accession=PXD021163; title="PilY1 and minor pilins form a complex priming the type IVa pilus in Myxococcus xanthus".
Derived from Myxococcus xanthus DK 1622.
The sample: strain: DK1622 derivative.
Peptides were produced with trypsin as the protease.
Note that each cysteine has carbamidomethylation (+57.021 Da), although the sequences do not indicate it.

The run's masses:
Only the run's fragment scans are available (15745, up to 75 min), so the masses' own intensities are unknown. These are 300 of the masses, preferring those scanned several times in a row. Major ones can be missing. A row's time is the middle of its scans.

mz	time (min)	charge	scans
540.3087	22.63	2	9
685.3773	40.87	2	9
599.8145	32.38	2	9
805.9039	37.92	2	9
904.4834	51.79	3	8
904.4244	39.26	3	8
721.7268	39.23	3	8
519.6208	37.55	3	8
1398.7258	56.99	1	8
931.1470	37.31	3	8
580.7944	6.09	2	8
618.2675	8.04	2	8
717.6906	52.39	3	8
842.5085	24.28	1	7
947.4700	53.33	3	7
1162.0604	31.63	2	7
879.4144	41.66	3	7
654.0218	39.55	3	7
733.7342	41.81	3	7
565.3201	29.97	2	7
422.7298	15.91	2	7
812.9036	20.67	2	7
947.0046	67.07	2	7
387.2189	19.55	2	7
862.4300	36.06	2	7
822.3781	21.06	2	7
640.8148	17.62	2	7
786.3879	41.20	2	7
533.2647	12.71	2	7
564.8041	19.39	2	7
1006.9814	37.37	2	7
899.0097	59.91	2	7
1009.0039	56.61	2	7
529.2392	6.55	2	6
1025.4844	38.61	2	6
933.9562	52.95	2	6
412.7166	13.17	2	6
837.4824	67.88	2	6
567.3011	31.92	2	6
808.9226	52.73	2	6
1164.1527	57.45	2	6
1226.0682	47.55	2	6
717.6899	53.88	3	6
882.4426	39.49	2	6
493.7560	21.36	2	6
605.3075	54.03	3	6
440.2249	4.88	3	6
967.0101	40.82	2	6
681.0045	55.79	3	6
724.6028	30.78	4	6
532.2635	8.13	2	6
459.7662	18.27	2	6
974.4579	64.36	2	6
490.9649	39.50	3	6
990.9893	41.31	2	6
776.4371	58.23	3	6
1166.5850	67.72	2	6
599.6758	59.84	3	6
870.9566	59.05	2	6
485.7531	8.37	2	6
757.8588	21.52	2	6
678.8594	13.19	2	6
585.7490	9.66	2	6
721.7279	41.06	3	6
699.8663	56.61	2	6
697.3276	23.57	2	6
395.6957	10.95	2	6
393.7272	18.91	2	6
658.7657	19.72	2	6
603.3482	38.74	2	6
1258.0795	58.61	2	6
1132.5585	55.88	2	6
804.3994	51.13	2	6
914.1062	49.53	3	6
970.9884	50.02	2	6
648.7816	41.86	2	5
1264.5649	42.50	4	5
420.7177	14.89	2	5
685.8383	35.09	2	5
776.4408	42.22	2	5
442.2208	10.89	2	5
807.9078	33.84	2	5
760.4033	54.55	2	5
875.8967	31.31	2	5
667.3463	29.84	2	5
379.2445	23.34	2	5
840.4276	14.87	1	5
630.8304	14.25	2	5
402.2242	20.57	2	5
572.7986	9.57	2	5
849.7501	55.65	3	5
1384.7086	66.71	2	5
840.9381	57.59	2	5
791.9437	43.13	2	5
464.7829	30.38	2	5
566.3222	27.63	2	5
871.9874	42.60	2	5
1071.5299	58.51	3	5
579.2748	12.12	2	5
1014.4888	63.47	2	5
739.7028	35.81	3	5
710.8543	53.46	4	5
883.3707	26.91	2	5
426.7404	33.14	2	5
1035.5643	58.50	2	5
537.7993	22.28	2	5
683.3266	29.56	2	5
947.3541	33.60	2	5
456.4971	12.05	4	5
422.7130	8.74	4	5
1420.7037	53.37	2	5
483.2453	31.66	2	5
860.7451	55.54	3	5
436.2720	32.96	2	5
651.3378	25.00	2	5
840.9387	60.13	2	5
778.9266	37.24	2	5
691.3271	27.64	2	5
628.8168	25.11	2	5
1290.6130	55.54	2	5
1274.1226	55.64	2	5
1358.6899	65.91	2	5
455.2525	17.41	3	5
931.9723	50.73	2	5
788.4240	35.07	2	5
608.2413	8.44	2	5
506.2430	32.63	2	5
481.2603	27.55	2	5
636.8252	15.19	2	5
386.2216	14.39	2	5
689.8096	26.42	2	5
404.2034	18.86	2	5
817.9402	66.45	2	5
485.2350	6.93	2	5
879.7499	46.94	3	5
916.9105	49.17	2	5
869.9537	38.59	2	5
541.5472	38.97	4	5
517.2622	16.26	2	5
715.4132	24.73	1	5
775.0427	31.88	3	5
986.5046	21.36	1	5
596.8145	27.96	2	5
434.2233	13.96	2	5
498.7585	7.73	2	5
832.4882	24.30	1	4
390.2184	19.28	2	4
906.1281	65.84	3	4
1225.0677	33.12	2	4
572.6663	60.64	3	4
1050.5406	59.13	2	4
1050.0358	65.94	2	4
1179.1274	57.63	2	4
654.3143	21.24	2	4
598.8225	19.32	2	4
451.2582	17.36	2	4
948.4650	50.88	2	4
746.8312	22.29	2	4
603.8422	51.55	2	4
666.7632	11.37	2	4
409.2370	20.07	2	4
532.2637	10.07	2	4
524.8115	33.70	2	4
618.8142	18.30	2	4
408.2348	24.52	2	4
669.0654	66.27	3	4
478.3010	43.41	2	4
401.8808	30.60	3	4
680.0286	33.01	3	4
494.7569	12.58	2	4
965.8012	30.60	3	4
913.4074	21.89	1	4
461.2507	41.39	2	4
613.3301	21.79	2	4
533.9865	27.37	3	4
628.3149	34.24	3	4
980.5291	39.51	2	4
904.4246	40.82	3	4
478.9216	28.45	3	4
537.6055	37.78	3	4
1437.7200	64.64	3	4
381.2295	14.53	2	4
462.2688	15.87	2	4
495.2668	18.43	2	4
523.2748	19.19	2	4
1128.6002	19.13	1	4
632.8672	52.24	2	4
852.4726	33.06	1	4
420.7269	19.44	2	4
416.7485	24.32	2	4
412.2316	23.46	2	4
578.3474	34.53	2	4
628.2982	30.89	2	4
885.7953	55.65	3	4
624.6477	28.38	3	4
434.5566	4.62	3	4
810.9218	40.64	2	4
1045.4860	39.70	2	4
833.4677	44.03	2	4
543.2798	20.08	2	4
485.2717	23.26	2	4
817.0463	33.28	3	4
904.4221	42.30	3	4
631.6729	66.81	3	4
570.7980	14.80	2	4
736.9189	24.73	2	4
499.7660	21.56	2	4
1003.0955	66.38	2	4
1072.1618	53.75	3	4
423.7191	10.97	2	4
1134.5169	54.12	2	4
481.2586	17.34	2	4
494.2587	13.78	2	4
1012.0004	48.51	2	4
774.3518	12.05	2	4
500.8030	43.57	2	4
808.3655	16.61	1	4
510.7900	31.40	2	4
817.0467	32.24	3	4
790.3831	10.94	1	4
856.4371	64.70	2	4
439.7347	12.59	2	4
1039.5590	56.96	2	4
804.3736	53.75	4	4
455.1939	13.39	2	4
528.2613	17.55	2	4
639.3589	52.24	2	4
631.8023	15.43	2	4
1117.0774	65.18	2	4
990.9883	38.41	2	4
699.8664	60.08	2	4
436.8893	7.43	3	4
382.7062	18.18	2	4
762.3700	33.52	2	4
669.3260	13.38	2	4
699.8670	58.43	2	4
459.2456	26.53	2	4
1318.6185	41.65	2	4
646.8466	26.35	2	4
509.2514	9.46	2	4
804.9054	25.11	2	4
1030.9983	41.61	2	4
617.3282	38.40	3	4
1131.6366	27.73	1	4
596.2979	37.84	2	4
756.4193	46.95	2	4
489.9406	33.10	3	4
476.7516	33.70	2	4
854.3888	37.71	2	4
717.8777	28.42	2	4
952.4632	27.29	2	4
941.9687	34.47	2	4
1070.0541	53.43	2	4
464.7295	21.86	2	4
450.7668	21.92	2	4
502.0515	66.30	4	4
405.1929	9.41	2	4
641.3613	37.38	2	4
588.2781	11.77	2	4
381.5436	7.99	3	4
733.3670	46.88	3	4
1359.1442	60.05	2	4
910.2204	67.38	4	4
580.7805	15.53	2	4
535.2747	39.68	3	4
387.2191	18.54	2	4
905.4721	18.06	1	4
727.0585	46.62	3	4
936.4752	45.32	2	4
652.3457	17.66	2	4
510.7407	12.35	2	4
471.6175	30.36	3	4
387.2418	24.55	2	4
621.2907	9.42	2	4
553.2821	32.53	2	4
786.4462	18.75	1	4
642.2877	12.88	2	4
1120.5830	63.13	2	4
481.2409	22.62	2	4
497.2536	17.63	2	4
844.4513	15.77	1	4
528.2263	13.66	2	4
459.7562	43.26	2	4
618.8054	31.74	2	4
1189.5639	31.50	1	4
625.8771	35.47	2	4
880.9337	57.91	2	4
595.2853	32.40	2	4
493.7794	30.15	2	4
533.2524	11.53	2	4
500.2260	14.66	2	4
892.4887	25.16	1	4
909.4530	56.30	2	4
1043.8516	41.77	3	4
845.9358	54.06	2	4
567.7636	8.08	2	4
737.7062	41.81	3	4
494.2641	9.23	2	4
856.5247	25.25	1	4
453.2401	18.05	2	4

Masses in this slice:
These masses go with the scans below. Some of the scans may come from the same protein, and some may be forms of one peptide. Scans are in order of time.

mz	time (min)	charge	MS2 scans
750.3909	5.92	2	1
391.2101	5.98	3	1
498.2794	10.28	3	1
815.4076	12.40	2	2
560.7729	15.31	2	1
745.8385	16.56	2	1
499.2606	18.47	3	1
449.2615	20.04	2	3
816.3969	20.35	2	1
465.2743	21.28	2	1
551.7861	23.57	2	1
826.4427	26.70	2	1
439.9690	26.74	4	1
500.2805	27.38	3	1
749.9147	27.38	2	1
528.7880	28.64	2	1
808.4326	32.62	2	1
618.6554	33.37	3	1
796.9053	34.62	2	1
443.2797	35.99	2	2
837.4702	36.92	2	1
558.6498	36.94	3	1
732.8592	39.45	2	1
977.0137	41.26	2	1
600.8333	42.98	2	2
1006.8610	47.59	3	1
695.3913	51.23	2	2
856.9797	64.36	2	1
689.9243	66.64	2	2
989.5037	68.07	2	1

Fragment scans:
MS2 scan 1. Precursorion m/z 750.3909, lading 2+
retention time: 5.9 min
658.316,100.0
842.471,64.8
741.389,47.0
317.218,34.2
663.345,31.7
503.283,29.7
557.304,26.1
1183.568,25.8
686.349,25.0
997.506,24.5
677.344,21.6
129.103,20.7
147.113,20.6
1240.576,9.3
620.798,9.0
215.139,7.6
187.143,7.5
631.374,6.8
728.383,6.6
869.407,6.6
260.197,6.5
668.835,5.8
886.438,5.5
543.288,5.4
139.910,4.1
Candidates:
- LTGDRDPNKGEGLK - 0.99
From: NAD dependent epimerase/dehydratase family (MXAN_0533, Q1DEX1)
Assignments: y1-18 = 129.103 | y1 = 147.113 | a2 = 187.143 | b2 = 215.139 | y2 = 260.197 | y3 = 317.218 | y5 = 503.283 | b5 = 543.288 | y10^2 = 557.304 | b12^2 = 620.798 | y6 = 631.374 | b6 = 658.316 | b13-17^2 = 668.835 | b13^2 = 677.344 | precursor-18^2 = 741.389 | y8 = 842.471 | b8 = 869.407 | b9 = 997.506 | b11 = 1183.568

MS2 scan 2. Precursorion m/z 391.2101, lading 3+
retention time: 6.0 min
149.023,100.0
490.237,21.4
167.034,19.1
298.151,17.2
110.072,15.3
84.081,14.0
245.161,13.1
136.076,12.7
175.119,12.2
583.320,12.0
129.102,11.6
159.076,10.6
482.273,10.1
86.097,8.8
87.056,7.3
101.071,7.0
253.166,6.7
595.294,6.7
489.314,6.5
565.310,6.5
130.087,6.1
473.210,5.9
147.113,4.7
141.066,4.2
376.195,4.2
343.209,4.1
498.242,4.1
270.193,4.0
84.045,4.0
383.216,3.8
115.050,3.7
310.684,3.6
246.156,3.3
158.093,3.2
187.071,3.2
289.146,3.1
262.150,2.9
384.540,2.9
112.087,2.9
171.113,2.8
Candidates:
- LRPDTVNNSR - 0.99
From: Signal recognition particle protein (ffh, Q1D2W0)
Assignments: imm(L/I) = 86.097 | imm(N) = 87.056 | imm(R-17) = 112.087 | y1-17 = 158.093 | y1 = 175.119 | b2-17 = 253.166 | y2 = 262.150 | b2 = 270.193 | y3 = 376.195 | y4-17 = 473.210 | b4 = 482.273 | y4 = 490.237 | b5-18 = 565.310 | b5 = 583.320

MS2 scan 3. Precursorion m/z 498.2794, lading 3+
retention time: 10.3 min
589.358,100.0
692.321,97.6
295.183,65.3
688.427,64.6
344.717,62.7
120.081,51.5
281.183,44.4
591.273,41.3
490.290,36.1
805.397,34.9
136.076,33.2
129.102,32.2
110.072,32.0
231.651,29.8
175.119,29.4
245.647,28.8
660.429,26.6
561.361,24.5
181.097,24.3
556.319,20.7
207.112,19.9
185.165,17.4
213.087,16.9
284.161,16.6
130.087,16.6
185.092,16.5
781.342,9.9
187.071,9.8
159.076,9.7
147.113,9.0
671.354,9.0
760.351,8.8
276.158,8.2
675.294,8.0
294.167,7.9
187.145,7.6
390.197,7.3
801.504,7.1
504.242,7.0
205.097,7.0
Candidates:
- HRPVVVITSNNEK - 0.99
From: ATPase, AAA family (MXAN_7356, Q1CVV9)
Assignments: imm(H) = 110.072 | y1-18 = 129.102 | y1-17 = 130.087 | y1 = 147.113 | b4^2 = 245.647 | y2 = 276.158 | b2 = 294.167 | b5^2 = 295.183 | b6^2 = 344.717 | y3 = 390.197 | b4 = 490.290 | y4 = 504.242 | a5 = 561.361 | b5 = 589.358 | y5 = 591.273 | a6 = 660.429 | y6-17 = 675.294 | b6 = 688.427 | y6 = 692.321 | b7 = 801.504 | y7 = 805.397

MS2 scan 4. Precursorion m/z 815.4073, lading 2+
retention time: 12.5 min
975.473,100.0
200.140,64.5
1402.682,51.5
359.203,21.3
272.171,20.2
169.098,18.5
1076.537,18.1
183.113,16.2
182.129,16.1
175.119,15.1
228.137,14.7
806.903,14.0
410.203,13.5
Candidates:
- QVPASATPTSTSTEPR - 0.90
From: Lipoprotein (MXAN_5737, Q1D0E9)
Assignments: int. PA = 169.098 | y1 = 175.119 | a2 = 200.140 | b2 = 228.137 | y2 = 272.171 | precursor-17^2 = 806.903 | y9 = 975.473 | y10 = 1076.537 | y14 = 1402.682

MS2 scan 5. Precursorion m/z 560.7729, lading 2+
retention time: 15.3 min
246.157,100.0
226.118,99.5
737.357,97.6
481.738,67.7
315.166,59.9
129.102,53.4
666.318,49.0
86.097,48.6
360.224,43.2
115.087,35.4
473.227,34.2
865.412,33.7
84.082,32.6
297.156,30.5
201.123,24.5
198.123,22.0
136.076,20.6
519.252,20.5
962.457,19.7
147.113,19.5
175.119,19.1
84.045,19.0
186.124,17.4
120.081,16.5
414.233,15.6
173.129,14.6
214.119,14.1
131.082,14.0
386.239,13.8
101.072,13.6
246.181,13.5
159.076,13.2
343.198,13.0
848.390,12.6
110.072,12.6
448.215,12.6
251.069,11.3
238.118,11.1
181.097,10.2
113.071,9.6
Candidates:
- GTPQAFASDAR - 0.99
From: DUF924 domain-containing protein (MXAN_0640, Q1DEL5)
Assignments: imm(Q-17) = 84.045 | imm(Q) = 101.072 | imm(F) = 120.081 | a2 = 131.082 | b2 = 159.076 | y1 = 175.119 | int. PQ-28 = 198.123 | int. PQ = 226.118 | b3-18 = 238.118 | y2 = 246.157 | int. PQA = 297.156 | y4 = 448.215 | y9-17^2 = 473.227 | y9^2 = 481.738 | y5 = 519.252 | y6 = 666.318 | y7 = 737.357 | y8-17 = 848.390 | y8 = 865.412

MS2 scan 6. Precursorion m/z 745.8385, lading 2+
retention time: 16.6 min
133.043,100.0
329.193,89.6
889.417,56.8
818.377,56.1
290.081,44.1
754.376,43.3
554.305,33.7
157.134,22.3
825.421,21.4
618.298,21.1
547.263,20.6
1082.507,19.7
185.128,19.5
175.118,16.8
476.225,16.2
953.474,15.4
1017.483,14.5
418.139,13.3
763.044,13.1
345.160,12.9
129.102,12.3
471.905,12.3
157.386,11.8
Candidates:
- ALCEQAAEAAM[+15.9949]PGR - 0.99
From: NAD dependent epimerase/dehydratase family (MXAN_0533, Q1DEX1)
Assignments: imm(C(cam)) = 133.043 | a2 = 157.134 | y1 = 175.118 | b2 = 185.128 | int. CE = 290.081 | y3 = 329.193 | b3 = 345.160 | int. CEQ = 418.139 | y4 = 476.225 | y5 = 547.263 | y6-64 = 554.305 | y6 = 618.298 | y8 = 818.377 | y9-64 = 825.421 | y9 = 889.417 | y10-64 = 953.474 | y10 = 1017.483

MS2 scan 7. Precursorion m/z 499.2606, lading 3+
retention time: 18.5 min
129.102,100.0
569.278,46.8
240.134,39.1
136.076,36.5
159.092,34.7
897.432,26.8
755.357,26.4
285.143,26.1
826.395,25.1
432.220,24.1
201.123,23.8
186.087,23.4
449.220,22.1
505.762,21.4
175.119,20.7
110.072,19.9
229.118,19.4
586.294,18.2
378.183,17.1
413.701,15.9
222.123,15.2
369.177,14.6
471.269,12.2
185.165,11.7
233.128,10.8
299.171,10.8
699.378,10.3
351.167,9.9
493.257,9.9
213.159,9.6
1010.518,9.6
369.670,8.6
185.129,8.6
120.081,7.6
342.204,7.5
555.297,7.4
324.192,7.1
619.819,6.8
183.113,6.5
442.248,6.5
Candidates:
- EKEVLAAWHQER - 0.99
From: NAD dependent epimerase/dehydratase family (MXAN_0533, Q1DEX1)
Assignments: imm(H) = 110.072 | imm(W) = 159.092 | y1 = 175.119 | int. LA = 185.129 | int. VL-28 = 185.165 | int. EV-28 = 201.123 | int. VL = 213.159 | int. EV = 229.118 | b2-18 = 240.134 | y4^2 = 285.143 | int. EVL-18 = 324.192 | int. EVL = 342.204 | b3-18 = 369.177 | y5-17^2 = 369.670 | y5^2 = 378.183 | y6^2 = 413.701 | y3 = 432.220 | int. LAAW = 442.248 | y7^2 = 449.220 | precursor-18^3 = 493.257 | y8^2 = 505.762 | y9^2 = 555.297 | y4 = 569.278 | y10^2 = 619.819 | y5 = 755.357 | y6 = 826.395 | y7 = 897.432 | y8 = 1010.518

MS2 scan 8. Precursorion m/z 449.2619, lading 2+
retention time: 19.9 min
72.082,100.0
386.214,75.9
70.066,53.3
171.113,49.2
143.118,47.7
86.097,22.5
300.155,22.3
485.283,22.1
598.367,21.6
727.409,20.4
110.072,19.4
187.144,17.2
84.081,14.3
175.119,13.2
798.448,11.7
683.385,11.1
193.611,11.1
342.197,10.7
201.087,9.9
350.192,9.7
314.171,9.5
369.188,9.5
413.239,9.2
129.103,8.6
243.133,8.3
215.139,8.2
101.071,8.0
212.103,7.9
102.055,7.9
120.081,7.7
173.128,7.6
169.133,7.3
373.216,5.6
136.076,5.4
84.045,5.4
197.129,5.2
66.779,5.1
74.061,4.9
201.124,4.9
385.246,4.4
Candidates:
- VAELVPGGR - 0.99
From: Signal peptide peptidase SppA, 36K type (sppA, Q1D9H3)
Assignments: imm(P) = 70.066 | imm(V) = 72.082 | imm(E-18) = 84.045 | imm(L/I) = 86.097 | imm(E) = 102.055 | a2 = 143.118 | int. VP-28 = 169.133 | b2 = 171.113 | y1 = 175.119 | y4^2 = 193.611 | int. VP = 197.129 | int. AE = 201.087 | int. PGG = 212.103 | int. EL-28 = 215.139 | int. EL = 243.133 | b3 = 300.155 | int. AEL = 314.171 | y4-17 = 369.188 | a4 = 385.246 | y4 = 386.214 | b4 = 413.239 | y5 = 485.283 | y6 = 598.367 | y7 = 727.409 | y8 = 798.448

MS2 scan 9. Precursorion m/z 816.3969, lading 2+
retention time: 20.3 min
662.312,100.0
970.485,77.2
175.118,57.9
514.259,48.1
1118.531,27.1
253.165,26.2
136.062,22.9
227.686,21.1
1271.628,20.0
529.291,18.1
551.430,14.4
Candidates:
- LREDIEVDATEGER - 0.90
From: Lipoprotein (MXAN_5737, Q1D0E9)
Assignments: y1 = 175.118 | b2-17 = 253.165 | b4 = 514.259 | y6 = 662.312 | b8 = 970.485 | y10 = 1118.531 | b11 = 1271.628

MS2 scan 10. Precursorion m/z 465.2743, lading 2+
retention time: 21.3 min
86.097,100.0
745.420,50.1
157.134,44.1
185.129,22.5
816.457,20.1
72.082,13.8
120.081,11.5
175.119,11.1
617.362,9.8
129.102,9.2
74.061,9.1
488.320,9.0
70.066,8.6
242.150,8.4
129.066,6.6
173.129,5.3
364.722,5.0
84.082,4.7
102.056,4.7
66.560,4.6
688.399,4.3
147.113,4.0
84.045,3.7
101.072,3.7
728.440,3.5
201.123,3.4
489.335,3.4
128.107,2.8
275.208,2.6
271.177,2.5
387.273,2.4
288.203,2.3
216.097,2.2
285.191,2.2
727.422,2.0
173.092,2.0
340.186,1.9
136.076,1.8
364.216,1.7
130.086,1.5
Candidates:
- LAGAETVIR - 0.99
From: Signal peptide peptidase SppA, 36K type (sppA, Q1D9H3)
Assignments: imm(V) = 72.082 | imm(T) = 74.061 | imm(E-18) = 84.045 | imm(L/I) = 86.097 | int. AG-28 = 101.072 | imm(E) = 102.056 | int. AG = 129.066 | a2 = 157.134 | int. TV-28 = 173.129 | y1 = 175.119 | b2 = 185.129 | int. TV = 201.123 | b3 = 242.150 | y2-17 = 271.177 | y2 = 288.203 | y3 = 387.273 | y4 = 488.320 | y5 = 617.362 | y6 = 688.399 | y7 = 745.420 | y8 = 816.457

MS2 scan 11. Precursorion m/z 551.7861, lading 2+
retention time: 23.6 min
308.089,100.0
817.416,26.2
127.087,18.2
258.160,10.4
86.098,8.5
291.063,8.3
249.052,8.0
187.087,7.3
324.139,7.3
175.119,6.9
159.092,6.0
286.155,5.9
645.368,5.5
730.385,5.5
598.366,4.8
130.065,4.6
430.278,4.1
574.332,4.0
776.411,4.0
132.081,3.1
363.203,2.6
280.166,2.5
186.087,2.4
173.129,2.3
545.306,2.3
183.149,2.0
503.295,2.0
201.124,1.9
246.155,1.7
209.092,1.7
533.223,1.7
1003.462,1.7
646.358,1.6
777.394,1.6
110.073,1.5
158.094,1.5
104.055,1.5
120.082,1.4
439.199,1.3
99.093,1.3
Candidates:
- VWSGQDALAR - 0.99
From: Signal peptide peptidase SppA, 36K type (sppA, Q1D9H3)
Assignments: imm(L/I) = 86.098 | y1-17 = 158.094 | imm(W) = 159.092 | y1 = 175.119 | y2 = 246.155 | a2 = 258.160 | b2 = 286.155 | y4 = 430.278 | y5 = 545.306 | y7 = 730.385 | y8 = 817.416

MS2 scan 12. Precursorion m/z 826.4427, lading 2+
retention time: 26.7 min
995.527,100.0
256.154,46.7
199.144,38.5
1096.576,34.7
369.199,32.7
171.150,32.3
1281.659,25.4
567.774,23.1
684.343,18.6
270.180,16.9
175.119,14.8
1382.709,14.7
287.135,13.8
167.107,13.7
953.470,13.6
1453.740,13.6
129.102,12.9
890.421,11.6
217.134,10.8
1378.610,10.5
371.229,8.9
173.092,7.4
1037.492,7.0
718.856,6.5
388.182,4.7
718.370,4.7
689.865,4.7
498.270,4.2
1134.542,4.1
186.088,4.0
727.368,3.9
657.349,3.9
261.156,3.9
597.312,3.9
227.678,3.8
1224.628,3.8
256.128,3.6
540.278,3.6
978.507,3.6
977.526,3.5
Candidates:
- VVATGQTPTLSLDGHR - 0.99
From: Lipoprotein (MXAN_5737, Q1D0E9)
Assignments: a2 = 171.150 | int. AT = 173.092 | y1 = 175.119 | int. GQ = 186.088 | b2 = 199.144 | b3 = 270.180 | int. TGQ = 287.135 | y3 = 369.199 | b4 = 371.229 | int. TGQT = 388.182 | y9^2 = 498.270 | y10-17^2 = 540.278 | y5 = 597.312 | b7 = 657.349 | y6 = 684.343 | y14-18^2 = 718.370 | y14-17^2 = 718.856 | y14^2 = 727.368 | y9-18 = 977.526 | y9-17 = 978.507 | y9 = 995.527 | y10 = 1096.576 | y11 = 1224.628 | y12 = 1281.659 | y13 = 1382.709 | y14 = 1453.740

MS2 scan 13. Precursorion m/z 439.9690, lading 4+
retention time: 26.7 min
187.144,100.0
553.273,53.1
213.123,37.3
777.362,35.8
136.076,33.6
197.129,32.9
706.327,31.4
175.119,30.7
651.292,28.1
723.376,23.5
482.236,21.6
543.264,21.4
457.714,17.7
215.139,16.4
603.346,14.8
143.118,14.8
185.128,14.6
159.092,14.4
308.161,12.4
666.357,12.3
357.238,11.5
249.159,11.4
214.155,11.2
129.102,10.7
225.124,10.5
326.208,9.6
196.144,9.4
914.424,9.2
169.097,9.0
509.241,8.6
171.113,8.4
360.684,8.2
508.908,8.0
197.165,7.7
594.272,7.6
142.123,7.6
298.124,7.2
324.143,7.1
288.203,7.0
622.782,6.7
Candidates:
- TLQLGGSWHAYGSSHR - 0.99
From: Signal peptide peptidase SppA, 36K type (sppA, Q1D9H3)
Assignments: imm(Y) = 136.076 | int. LG-28 = 143.118 | imm(W) = 159.092 | int. LG = 171.113 | y1 = 175.119 | a2 = 187.144 | b2-18 = 197.129 | b2 = 215.139 | int. WH = 324.143 | y8^2 = 457.714 | b9-17^2 = 482.236 | y5 = 543.264 | y10^2 = 594.272 | y11^2 = 622.782 | y12^2 = 651.292 | y6 = 706.327 | y7 = 777.362 | y8 = 914.424

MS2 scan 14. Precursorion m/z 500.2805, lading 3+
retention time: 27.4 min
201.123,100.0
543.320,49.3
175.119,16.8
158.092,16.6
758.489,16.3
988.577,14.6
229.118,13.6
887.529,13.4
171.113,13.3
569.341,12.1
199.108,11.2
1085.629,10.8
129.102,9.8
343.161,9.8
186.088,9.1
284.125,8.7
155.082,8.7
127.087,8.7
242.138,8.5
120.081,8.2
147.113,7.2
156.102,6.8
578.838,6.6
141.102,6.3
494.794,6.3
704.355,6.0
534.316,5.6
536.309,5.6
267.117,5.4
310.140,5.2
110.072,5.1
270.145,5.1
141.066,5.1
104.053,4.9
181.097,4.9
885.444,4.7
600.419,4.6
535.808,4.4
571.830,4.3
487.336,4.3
Candidates:
- DINAPTEGTLALKR - 0.99
From: Signal peptide peptidase SppA, 36K type (sppA, Q1D9H3)
Assignments: y1-17 = 158.092 | int. PT-28 = 171.113 | y1 = 175.119 | int. PT-18 = 181.097 | int. NA = 186.088 | int. PT = 199.108 | a2 = 201.123 | b2 = 229.118 | int. APT = 270.145 | b3 = 343.161 | y4 = 487.336 | y9^2 = 494.794 | y10-18^2 = 534.316 | y10^2 = 543.320 | y11^2 = 578.838 | y5 = 600.419 | y7 = 758.489 | y8 = 887.529 | y9 = 988.577 | y10 = 1085.629

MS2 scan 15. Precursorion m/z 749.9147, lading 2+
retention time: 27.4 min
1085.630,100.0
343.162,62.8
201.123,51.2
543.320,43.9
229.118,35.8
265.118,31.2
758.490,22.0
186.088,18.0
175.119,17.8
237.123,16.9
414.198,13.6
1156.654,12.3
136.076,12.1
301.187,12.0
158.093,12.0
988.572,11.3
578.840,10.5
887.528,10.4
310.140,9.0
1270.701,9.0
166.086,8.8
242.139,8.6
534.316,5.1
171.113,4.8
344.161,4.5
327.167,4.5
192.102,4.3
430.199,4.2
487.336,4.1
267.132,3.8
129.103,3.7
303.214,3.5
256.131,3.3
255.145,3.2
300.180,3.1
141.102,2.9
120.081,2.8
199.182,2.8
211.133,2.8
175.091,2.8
Same neutral mass as scan 14, at another charge and at about the same time. Shared peaks include scan 14's y1, y4, y7, y8, y9, y10, y10^2 and y11^2.
Candidates:
- DINAPTEGTLALKR - 0.99
From: Signal peptide peptidase SppA, 36K type (sppA, Q1D9H3)
Assignments: y1-17 = 158.093 | y1 = 175.119 | int. NA = 186.088 | a2 = 201.123 | b2 = 229.118 | y2 = 303.214 | b3 = 343.162 | b4 = 414.198 | y4 = 487.336 | y10-18^2 = 534.316 | y10^2 = 543.320 | y11^2 = 578.840 | y7 = 758.490 | y8 = 887.528 | y9 = 988.572 | y10 = 1085.630 | y12 = 1270.701

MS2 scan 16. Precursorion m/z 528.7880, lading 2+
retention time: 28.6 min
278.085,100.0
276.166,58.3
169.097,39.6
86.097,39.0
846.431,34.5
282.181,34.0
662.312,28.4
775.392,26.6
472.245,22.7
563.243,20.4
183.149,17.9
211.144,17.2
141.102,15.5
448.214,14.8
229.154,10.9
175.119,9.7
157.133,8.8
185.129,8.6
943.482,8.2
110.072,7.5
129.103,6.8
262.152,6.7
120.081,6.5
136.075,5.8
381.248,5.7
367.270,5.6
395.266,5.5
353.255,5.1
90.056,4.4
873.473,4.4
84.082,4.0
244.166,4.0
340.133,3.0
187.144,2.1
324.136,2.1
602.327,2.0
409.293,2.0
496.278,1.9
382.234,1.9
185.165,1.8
Candidates:
- LPALVDGDTR - 0.99
From: Glutathione S-transferase domain protein (MXAN_0548, Q1DEV6)
Assignments: imm(L/I) = 86.097 | int. PA-28 = 141.102 | int. AL-28 = 157.133 | int. PA = 169.097 | y1 = 175.119 | a2 = 183.149 | int. AL = 185.129 | b2 = 211.144 | y2 = 276.166 | b3 = 282.181 | a4 = 367.270 | int. PALV = 381.248 | b4 = 395.266 | y4 = 448.214 | y9^2 = 472.245 | int. PALVD = 496.278 | y5 = 563.243 | y6 = 662.312 | y7 = 775.392 | y8 = 846.431 | y9 = 943.482

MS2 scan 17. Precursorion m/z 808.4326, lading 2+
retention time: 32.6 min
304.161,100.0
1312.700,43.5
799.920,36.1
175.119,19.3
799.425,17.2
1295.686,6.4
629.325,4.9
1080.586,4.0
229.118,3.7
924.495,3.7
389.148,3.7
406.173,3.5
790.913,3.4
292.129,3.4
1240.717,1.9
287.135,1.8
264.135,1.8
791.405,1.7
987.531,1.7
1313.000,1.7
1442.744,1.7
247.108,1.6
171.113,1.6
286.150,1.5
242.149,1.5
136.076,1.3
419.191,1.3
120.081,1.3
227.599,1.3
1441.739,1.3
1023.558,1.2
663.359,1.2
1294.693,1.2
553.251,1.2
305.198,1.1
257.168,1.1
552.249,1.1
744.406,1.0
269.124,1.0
Candidates:
- QYNLGVGVRPLDER - 0.99
From: Signal peptide peptidase SppA, 36K type (sppA, Q1D9H3)
Assignments: imm(Y) = 136.076 | int. LG = 171.113 | y1 = 175.119 | int. LD = 229.118 | a2 = 264.135 | y2-18 = 286.150 | y2-17 = 287.135 | b2 = 292.129 | y2 = 304.161 | b3-17 = 389.148 | b3 = 406.173 | y3 = 419.191 | y5 = 629.325 | y13^2 = 744.406 | precursor-18^2 = 799.425 | precursor-17^2 = 799.920 | y8-17 = 924.495 | b9 = 987.531 | y9-17 = 1023.558 | y10-17 = 1080.586 | b12-18 = 1294.693 | b12-17 = 1295.686 | b12 = 1312.700 | b13 = 1441.739 | b13 iso1 = 1442.744

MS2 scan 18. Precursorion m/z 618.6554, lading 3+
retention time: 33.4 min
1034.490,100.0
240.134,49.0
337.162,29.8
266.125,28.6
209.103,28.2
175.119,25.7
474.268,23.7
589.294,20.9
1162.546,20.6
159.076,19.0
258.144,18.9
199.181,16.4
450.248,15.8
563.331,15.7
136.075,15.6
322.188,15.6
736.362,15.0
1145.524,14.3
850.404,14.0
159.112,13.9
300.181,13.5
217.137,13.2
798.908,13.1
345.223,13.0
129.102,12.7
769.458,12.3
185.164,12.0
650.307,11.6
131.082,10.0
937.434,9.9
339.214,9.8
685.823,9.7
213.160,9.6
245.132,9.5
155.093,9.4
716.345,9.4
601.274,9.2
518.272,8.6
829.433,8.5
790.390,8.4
Candidates:
- ASVLLAHQPSNFDEVAR - 0.99
From: Metallophosphatase (MXAN_4086, Q1D509)
Assignments: a2 = 131.082 | b2 = 159.076 | y1 = 175.119 | int. VL-28 = 185.164 | int. AH = 209.103 | int. VL = 213.160 | b3-18 = 240.134 | b3 = 258.144 | int. HQ = 266.125 | int. LAH = 322.188 | int. AHQ = 337.162 | y3 = 345.223 | int. LAHQ = 450.248 | y4 = 474.268 | y5 = 589.294 | y11^2 = 650.307 | y12^2 = 685.823 | y6 = 736.362 | y14-17^2 = 790.390 | y14^2 = 798.908 | y7 = 850.404 | y8 = 937.434 | y9 = 1034.490 | y10-17 = 1145.524 | y10 = 1162.546

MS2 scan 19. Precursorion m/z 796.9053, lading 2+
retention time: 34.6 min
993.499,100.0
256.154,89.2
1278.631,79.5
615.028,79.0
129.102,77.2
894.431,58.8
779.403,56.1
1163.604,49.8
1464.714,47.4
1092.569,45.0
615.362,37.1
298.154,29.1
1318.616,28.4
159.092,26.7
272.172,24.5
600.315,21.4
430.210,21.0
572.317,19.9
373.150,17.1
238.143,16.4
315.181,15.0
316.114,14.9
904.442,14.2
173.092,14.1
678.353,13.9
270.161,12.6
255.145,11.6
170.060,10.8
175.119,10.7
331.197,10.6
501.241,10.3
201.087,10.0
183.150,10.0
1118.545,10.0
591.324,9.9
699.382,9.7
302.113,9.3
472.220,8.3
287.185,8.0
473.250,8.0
Candidates:
- KWDAVVDTSGYVPR - 0.99
From: NAD dependent epimerase/dehydratase family (MXAN_0533, Q1DEX1)
Assignments: imm(W) = 159.092 | y1 = 175.119 | y2-17 = 255.145 | y2 = 272.172 | a2 = 287.185 | b2-17 = 298.154 | int. WD = 302.113 | b2 = 315.181 | int. WDA = 373.150 | b3 = 430.210 | int. WDAV = 472.220 | a4 = 473.250 | b4 = 501.241 | a5 = 572.317 | y5 = 591.324 | b5 = 600.315 | y6 = 678.353 | b6 = 699.382 | y7 = 779.403 | y8 = 894.431 | y9 = 993.499 | y10 = 1092.569 | y11 = 1163.604 | y12 = 1278.631 | y13 = 1464.714

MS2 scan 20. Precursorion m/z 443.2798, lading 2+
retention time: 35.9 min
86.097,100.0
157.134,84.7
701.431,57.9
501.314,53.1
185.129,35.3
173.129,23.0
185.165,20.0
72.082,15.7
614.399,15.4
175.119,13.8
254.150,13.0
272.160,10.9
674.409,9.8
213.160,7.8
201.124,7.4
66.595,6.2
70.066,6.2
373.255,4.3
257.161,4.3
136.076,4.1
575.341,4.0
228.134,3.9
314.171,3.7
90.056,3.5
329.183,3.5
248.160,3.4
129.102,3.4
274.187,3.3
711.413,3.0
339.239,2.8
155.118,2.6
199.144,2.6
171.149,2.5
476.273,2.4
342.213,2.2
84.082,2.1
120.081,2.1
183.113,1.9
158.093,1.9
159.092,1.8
Candidates:
- ALSLGAVVR - 0.99
From: Signal peptide peptidase SppA, 36K type (sppA, Q1D9H3)
Assignments: imm(V) = 72.082 | imm(L/I) = 86.097 | a2 = 157.134 | y1-17 = 158.093 | int. VV-28 = 171.149 | int. LS-28 = 173.129 | y1 = 175.119 | int. LS-18 = 183.113 | b2 = 185.129 | int. VV = 199.144 | int. LS = 201.124 | int. GAV = 228.134 | b3-18 = 254.150 | y2-17 = 257.161 | b3 = 272.160 | y2 = 274.187 | int. SLGA = 329.183 | y7-18^2 = 342.213 | y3 = 373.255 | y5 = 501.314 | y6 = 614.399 | y7 = 701.431

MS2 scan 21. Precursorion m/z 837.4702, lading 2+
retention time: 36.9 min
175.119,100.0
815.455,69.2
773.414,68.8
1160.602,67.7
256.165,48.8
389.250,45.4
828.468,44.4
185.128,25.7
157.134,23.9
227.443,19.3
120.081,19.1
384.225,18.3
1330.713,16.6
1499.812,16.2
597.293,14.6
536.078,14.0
Candidates:
- ALAAGITFRPASETIR - 0.90
From: NAD dependent epimerase/dehydratase family (MXAN_0533, Q1DEX1)
Assignments: imm(F) = 120.081 | a2 = 157.134 | y1 = 175.119 | b2 = 185.128 | b3 = 256.165 | b5 = 384.225 | y3 = 389.250 | y7 = 773.414 | precursor-18^2 = 828.468 | y10-17 = 1160.602 | y12-17 = 1330.713 | b15 = 1499.812

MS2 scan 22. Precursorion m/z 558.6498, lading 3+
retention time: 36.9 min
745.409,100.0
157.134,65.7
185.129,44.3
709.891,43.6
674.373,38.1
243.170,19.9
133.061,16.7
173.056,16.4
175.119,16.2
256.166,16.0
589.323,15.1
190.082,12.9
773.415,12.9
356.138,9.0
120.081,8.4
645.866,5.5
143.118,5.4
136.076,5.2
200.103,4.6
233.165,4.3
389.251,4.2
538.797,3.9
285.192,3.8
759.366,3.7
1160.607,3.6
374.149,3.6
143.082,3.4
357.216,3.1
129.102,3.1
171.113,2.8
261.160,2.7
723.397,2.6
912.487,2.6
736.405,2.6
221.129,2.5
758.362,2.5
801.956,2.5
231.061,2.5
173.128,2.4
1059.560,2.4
The same neutral mass as scan 21, in a different charge state and at about the same time. The peaks in common include that scan's b2, b3, y1, y3 and y7.
Candidates:
- ALAAGITFRPASETIR - 0.99
From: NAD dependent epimerase/dehydratase family (MXAN_0533, Q1DEX1)
Assignments: imm(F) = 120.081 | int. AA = 143.082 | int. GI-28 = 143.118 | a2 = 157.134 | int. GI = 171.113 | y1 = 175.119 | b2 = 185.129 | int. AAG = 200.103 | b3 = 256.166 | y3 = 389.251 | y9^2 = 538.797 | y10^2 = 589.323 | y11^2 = 645.866 | y12^2 = 674.373 | y13^2 = 709.891 | y14-18^2 = 736.405 | y7 = 773.415 | y15^2 = 801.956 | y8-17 = 912.487 | y9-17 = 1059.560 | y10-17 = 1160.607

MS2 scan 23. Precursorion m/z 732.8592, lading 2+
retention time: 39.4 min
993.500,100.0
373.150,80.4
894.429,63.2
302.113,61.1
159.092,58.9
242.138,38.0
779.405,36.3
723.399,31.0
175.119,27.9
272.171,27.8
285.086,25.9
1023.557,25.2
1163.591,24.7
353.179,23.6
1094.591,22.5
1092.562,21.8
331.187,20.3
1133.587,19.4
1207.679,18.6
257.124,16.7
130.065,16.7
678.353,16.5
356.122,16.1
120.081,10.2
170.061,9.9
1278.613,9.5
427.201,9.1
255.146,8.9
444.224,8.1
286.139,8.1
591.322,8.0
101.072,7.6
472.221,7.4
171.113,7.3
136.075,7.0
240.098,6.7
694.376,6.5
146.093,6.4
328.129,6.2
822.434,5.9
Relative to scan 19, this peptide measures about 128.09 Da lighter. Recurring here: that scan's y5, y6, y7, y8, y9, y10, y11 and y12. Moved by the same mass: that scan's b3 to 302.113 (b2 here), b4 to 373.150 (b3 here), b5 to 472.221 (b4 here).
Candidates:
- WDAVVDTSGYVPR - 0.99
From: NAD dependent epimerase/dehydratase family (MXAN_0533, Q1DEX1)
Assignments: imm(Y) = 136.075 | imm(W) = 159.092 | int. AV = 171.113 | y1 = 175.119 | y2-17 = 255.146 | y2 = 272.171 | int. DAV = 286.139 | b2 = 302.113 | b3 = 373.150 | a4 = 444.224 | b4 = 472.221 | y5 = 591.322 | y6 = 678.353 | y7 = 779.405 | y8 = 894.429 | y9 = 993.500 | y10 = 1092.562 | y11 = 1163.591 | y12 = 1278.613

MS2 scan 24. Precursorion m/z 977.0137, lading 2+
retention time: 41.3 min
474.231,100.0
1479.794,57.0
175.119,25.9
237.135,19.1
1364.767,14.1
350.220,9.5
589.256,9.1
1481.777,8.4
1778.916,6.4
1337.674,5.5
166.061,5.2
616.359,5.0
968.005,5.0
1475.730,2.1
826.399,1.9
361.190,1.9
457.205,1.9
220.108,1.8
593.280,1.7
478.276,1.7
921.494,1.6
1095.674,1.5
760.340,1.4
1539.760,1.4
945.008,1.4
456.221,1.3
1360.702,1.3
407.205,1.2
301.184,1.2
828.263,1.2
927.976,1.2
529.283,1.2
Candidates:
- VFNVRPGLIVGPDDPSDR - 0.90
From: NAD dependent epimerase/dehydratase family (MXAN_0533, Q1DEX1)
Assignments: y1 = 175.119 | b3 = 361.190 | y4-18 = 456.221 | y4-17 = 457.205 | y4 = 474.231 | y5 = 589.256 | b5 = 616.359 | precursor-18^2 = 968.005 | b10 = 1095.674 | y13 = 1337.674 | b13 = 1364.767 | b14 = 1479.794 | b17 = 1778.916

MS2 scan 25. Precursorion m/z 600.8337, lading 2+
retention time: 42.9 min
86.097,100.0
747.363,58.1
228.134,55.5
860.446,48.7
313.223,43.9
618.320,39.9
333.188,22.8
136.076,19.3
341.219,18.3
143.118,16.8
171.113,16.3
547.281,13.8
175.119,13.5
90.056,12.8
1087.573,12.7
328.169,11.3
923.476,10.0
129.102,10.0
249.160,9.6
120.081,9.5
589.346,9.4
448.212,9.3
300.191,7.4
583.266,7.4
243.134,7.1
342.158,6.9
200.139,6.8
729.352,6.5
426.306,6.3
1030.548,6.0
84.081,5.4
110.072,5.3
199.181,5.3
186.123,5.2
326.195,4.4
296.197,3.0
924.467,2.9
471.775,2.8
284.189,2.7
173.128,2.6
Candidates:
- LGGLLEAVDSAR - 0.99
From: Signal peptide peptidase SppA, 36K type (sppA, Q1D9H3)
Assignments: imm(L/I) = 86.097 | a2 = 143.118 | b2 = 171.113 | y1 = 175.119 | a3 = 200.139 | b3 = 228.134 | int. LE = 243.134 | a4 = 313.223 | y3 = 333.188 | b4 = 341.219 | y4 = 448.212 | y5 = 547.281 | y6 = 618.320 | y7-18 = 729.352 | y7 = 747.363 | y8 = 860.446 | y10 = 1030.548 | y11 = 1087.573

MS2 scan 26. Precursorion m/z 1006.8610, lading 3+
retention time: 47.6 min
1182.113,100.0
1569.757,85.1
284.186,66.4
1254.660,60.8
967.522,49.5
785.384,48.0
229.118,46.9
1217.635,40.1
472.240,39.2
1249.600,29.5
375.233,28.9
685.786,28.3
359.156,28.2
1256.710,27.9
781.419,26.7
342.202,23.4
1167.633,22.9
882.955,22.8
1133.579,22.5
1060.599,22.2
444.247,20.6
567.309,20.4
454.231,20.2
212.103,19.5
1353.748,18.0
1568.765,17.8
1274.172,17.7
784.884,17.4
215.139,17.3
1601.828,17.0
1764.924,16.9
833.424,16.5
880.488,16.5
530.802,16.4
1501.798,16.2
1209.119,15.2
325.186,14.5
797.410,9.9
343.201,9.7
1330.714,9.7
Candidates:
- ASAELLAPHVQHYTFVSSISVYKDLSR - 0.99
From: NAD dependent epimerase/dehydratase family (MXAN_0533, Q1DEX1)
Assignments: b3-18 = 212.103 | int. DL = 229.118 | b4 = 359.156 | y3 = 375.233 | a5 = 444.247 | b5-18 = 454.231 | b5 = 472.240 | b6-18 = 567.309 | y6 = 781.419 | b15^2 = 833.424 | y7 = 880.488 | b16^2 = 882.955 | y8 = 967.522 | y19^2 = 1133.579 | y10 = 1167.633 | y20^2 = 1182.113 | y21-17^2 = 1209.119 | y21^2 = 1217.635 | b12 = 1254.660 | y22^2 = 1274.172 | y23^2 = 1330.714 | y12 = 1353.748 | b16 = 1764.924

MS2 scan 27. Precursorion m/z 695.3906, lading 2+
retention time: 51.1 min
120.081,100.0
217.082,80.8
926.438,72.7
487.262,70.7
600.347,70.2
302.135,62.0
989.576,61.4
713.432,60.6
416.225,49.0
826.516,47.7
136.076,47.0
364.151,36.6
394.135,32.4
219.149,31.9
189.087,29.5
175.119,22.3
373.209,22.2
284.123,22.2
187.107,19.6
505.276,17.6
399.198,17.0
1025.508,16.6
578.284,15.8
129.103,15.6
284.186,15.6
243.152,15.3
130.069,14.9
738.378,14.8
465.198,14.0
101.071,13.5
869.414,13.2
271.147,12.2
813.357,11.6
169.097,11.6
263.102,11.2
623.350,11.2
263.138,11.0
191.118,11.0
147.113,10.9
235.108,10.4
Candidates:
- VSDVYLLLAPGSR - 0.99
From: Lipoprotein (MXAN_5737, Q1D0E9)
Assignments: imm(Y) = 136.076 | b2-18 = 169.097 | y1 = 175.119 | b2 = 187.107 | int. VY = 263.138 | b3-18 = 284.123 | b3 = 302.135 | y4-17 = 399.198 | y4 = 416.225 | int. SDVY = 465.198 | y5 = 487.262 | y6 = 600.347 | y7 = 713.432 | y8 = 826.516 | y9 = 989.576

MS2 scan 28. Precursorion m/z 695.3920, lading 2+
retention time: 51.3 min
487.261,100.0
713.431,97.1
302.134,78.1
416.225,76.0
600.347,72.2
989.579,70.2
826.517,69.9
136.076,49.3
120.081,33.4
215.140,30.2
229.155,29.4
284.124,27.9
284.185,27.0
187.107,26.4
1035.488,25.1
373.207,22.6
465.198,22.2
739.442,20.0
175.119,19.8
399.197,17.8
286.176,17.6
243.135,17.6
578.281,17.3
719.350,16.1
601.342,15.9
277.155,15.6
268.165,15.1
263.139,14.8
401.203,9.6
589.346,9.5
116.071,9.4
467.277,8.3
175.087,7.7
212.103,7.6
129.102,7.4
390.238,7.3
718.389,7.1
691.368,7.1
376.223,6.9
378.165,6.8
Same precursor as scan 27 and at about the same time. Recurring here: that scan's b3, y1, y4, y5, y6, y7, y8 and y9.
Candidates:
- VSDVYLLLAPGSR - 0.99
From: Lipoprotein (MXAN_5737, Q1D0E9)
Assignments: imm(Y) = 136.076 | y1 = 175.119 | b2 = 187.107 | int. VY = 263.139 | int. YL = 277.155 | b3-18 = 284.124 | b3 = 302.134 | a4 = 373.207 | int. VYL = 376.223 | int. DVY = 378.165 | int. YLL = 390.238 | y4-17 = 399.197 | b4 = 401.203 | y4 = 416.225 | int. SDVY = 465.198 | y5 = 487.261 | y6 = 600.347 | y7 = 713.431 | y8 = 826.517 | y9 = 989.579

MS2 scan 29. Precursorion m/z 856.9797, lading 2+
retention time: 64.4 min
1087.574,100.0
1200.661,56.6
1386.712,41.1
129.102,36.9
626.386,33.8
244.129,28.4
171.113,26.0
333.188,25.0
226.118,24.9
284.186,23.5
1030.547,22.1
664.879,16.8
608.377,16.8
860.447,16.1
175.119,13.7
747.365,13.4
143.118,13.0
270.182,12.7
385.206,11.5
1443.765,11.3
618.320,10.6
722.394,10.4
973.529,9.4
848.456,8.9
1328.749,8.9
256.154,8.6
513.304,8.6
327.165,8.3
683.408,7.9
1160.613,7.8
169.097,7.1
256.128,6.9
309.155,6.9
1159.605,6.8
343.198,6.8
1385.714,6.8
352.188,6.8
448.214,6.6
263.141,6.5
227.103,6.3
Relative to scan 25, the neutral mass is about 512.29 Da heavier. Shared peaks include that scan's y1, y3, y4, y6, y7, y8, y10 and y11. Shifted by that mass: scan 25's b2 to 683.408 (b7 here).
Candidates:
- GLVDKLGGLLEAVDSAR - 0.99
From: Signal peptide peptidase SppA, 36K type (sppA, Q1D9H3)
Assignments: a2 = 143.118 | b2 = 171.113 | y1 = 175.119 | int. DK = 244.129 | b3 = 270.182 | y3 = 333.188 | int. VDK = 343.198 | b4 = 385.206 | y4 = 448.214 | b5 = 513.304 | b6-18 = 608.377 | y6 = 618.320 | b6 = 626.386 | y13^2 = 664.879 | b7 = 683.408 | y14^2 = 722.394 | y7 = 747.365 | y8 = 860.447 | y9 = 973.529 | y10 = 1030.547 | y11 = 1087.574 | y12 = 1200.661 | y13 = 1328.749 | y14 = 1443.765

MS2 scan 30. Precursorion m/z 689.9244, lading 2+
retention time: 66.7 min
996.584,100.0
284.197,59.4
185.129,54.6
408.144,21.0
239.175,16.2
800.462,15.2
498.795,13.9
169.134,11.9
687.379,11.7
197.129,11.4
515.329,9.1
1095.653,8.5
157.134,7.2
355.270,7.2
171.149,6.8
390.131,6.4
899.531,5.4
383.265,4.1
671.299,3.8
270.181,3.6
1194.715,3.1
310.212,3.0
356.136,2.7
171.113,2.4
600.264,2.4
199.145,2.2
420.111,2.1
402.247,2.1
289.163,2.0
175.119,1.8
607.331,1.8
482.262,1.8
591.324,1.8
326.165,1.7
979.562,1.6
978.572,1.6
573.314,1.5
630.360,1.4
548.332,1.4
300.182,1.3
Candidates:
- IAVVPVLGDIIGGR - 0.99
From: Signal peptide peptidase SppA, 36K type (sppA, Q1D9H3)
Assignments: a2 = 157.134 | int. VP-28 = 169.134 | int. AV = 171.113 | int. VV-28 = 171.149 | y1 = 175.119 | b2 = 185.129 | int. VP = 197.129 | int. VV = 199.145 | int. AVV = 270.181 | b3 = 284.197 | y3 = 289.163 | int. PVL = 310.212 | a4 = 355.270 | b4 = 383.265 | y4 = 402.247 | int. PVLGD = 482.262 | y10^2 = 498.795 | y5 = 515.329 | y11^2 = 548.332 | y6 = 630.360 | y7 = 687.379 | y8 = 800.462 | y9 = 899.531 | y10-18 = 978.572 | y10-17 = 979.562 | y10 = 996.584 | y11 = 1095.653 | y12 = 1194.715

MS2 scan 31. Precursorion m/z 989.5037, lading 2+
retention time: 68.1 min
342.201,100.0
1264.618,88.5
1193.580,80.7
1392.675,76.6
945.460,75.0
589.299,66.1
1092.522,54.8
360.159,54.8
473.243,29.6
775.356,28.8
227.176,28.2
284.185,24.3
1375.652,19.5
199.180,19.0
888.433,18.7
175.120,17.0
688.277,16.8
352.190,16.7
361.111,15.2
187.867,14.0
Candidates:
- ILDMLQATFGLADDEVAR - 0.99
From: Co-chaperone DjlA N-terminal domain-containing protein (MXAN_5979, Q1CZQ9)
Assignments: y1 = 175.120 | a2 = 199.180 | b2 = 227.176 | b3 = 342.201 | int. LDM = 360.159 | b4 = 473.243 | y5 = 589.299 | y7 = 775.356 | y8 = 888.433 | y9 = 945.460 | y10 = 1092.522 | y11 = 1193.580 | y12 = 1264.618 | y13-17 = 1375.652 | y13 = 1392.675

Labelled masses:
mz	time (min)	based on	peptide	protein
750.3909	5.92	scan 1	LTGDRDPNKGEGLK	NAD dependent epimerase/dehydratase family (Q1DEX1)
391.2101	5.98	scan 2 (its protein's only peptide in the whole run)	LRPDTVNNSR	ffh (rests on one peptide)
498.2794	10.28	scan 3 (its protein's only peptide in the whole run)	HRPVVVITSNNEK	ATPase, AAA family (Q1CVV9) (rests on one peptide)
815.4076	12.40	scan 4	QVPASATPTSTSTEPR	Lipoprotein (Q1D0E9)
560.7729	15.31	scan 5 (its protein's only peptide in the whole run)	GTPQAFASDAR	DUF924 domain-containing protein (Q1DEL5) (rests on one peptide)
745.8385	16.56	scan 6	ALCEQAAEAAM[+15.9949]PGR	NAD dependent epimerase/dehydratase family (Q1DEX1)
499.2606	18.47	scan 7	EKEVLAAWHQER	NAD dependent epimerase/dehydratase family (Q1DEX1)
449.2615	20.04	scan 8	VAELVPGGR	sppA
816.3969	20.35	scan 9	LREDIEVDATEGER	Lipoprotein (Q1D0E9)
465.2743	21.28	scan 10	LAGAETVIR	sppA
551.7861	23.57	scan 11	VWSGQDALAR	sppA
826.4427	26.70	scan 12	VVATGQTPTLSLDGHR	Lipoprotein (Q1D0E9)
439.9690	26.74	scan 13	TLQLGGSWHAYGSSHR	sppA
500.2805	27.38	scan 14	DINAPTEGTLALKR	sppA
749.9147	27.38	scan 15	DINAPTEGTLALKR	sppA
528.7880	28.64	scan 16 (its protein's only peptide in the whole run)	LPALVDGDTR	Glutathione S-transferase domain protein (Q1DEV6) (rests on one peptide)
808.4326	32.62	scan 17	QYNLGVGVRPLDER	sppA
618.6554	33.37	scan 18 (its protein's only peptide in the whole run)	ASVLLAHQPSNFDEVAR	Metallophosphatase (Q1D509) (rests on one peptide)
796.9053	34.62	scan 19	KWDAVVDTSGYVPR	NAD dependent epimerase/dehydratase family (Q1DEX1)
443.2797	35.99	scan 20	ALSLGAVVR	sppA
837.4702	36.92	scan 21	ALAAGITFRPASETIR	NAD dependent epimerase/dehydratase family (Q1DEX1)
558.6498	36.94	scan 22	ALAAGITFRPASETIR	NAD dependent epimerase/dehydratase family (Q1DEX1)
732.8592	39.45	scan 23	WDAVVDTSGYVPR	NAD dependent epimerase/dehydratase family (Q1DEX1)
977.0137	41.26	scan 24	VFNVRPGLIVGPDDPSDR	NAD dependent epimerase/dehydratase family (Q1DEX1)
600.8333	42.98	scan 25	LGGLLEAVDSAR	sppA
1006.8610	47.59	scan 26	ASAELLAPHVQHYTFVSSISVYKDLSR	NAD dependent epimerase/dehydratase family (Q1DEX1)
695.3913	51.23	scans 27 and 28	VSDVYLLLAPGSR	Lipoprotein (Q1D0E9)
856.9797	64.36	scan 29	GLVDKLGGLLEAVDSAR	sppA
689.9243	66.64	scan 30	IAVVPVLGDIIGGR	sppA
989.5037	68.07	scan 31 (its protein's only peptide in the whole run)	ILDMLQATFGLADDEVAR	Co-chaperone DjlA N-terminal domain-containing protein (Q1CZQ9) (rests on one peptide)

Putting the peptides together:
- Scans 1, 6, 7, 19, 21, 22, 23, 24 and 26: 8 peptides of NAD dependent epimerase/dehydratase family (MXAN_0533, Q1DEX1). These scans cover residues 95-108, 114-127, 131-157, 186-217, 333-348 and 374-385 of its 391 residues.
- Scans 4, 9, 12, 27 and 28: 4 peptides of Lipoprotein (MXAN_5737, Q1D0E9). These scans cover residues 20-35, 54-67, 71-86 and 177-189 of its 198 residues.
- Scans 8, 10, 11, 13, 14, 15, 17, 20, 25, 29 and 30: 10 peptides of Signal peptide peptidase SppA, 36K type (sppA, Q1D9H3). These scans cover residues 124-139, 158-194, 508-516, 537-550, 561-569 and 727-753 of its 832 residues.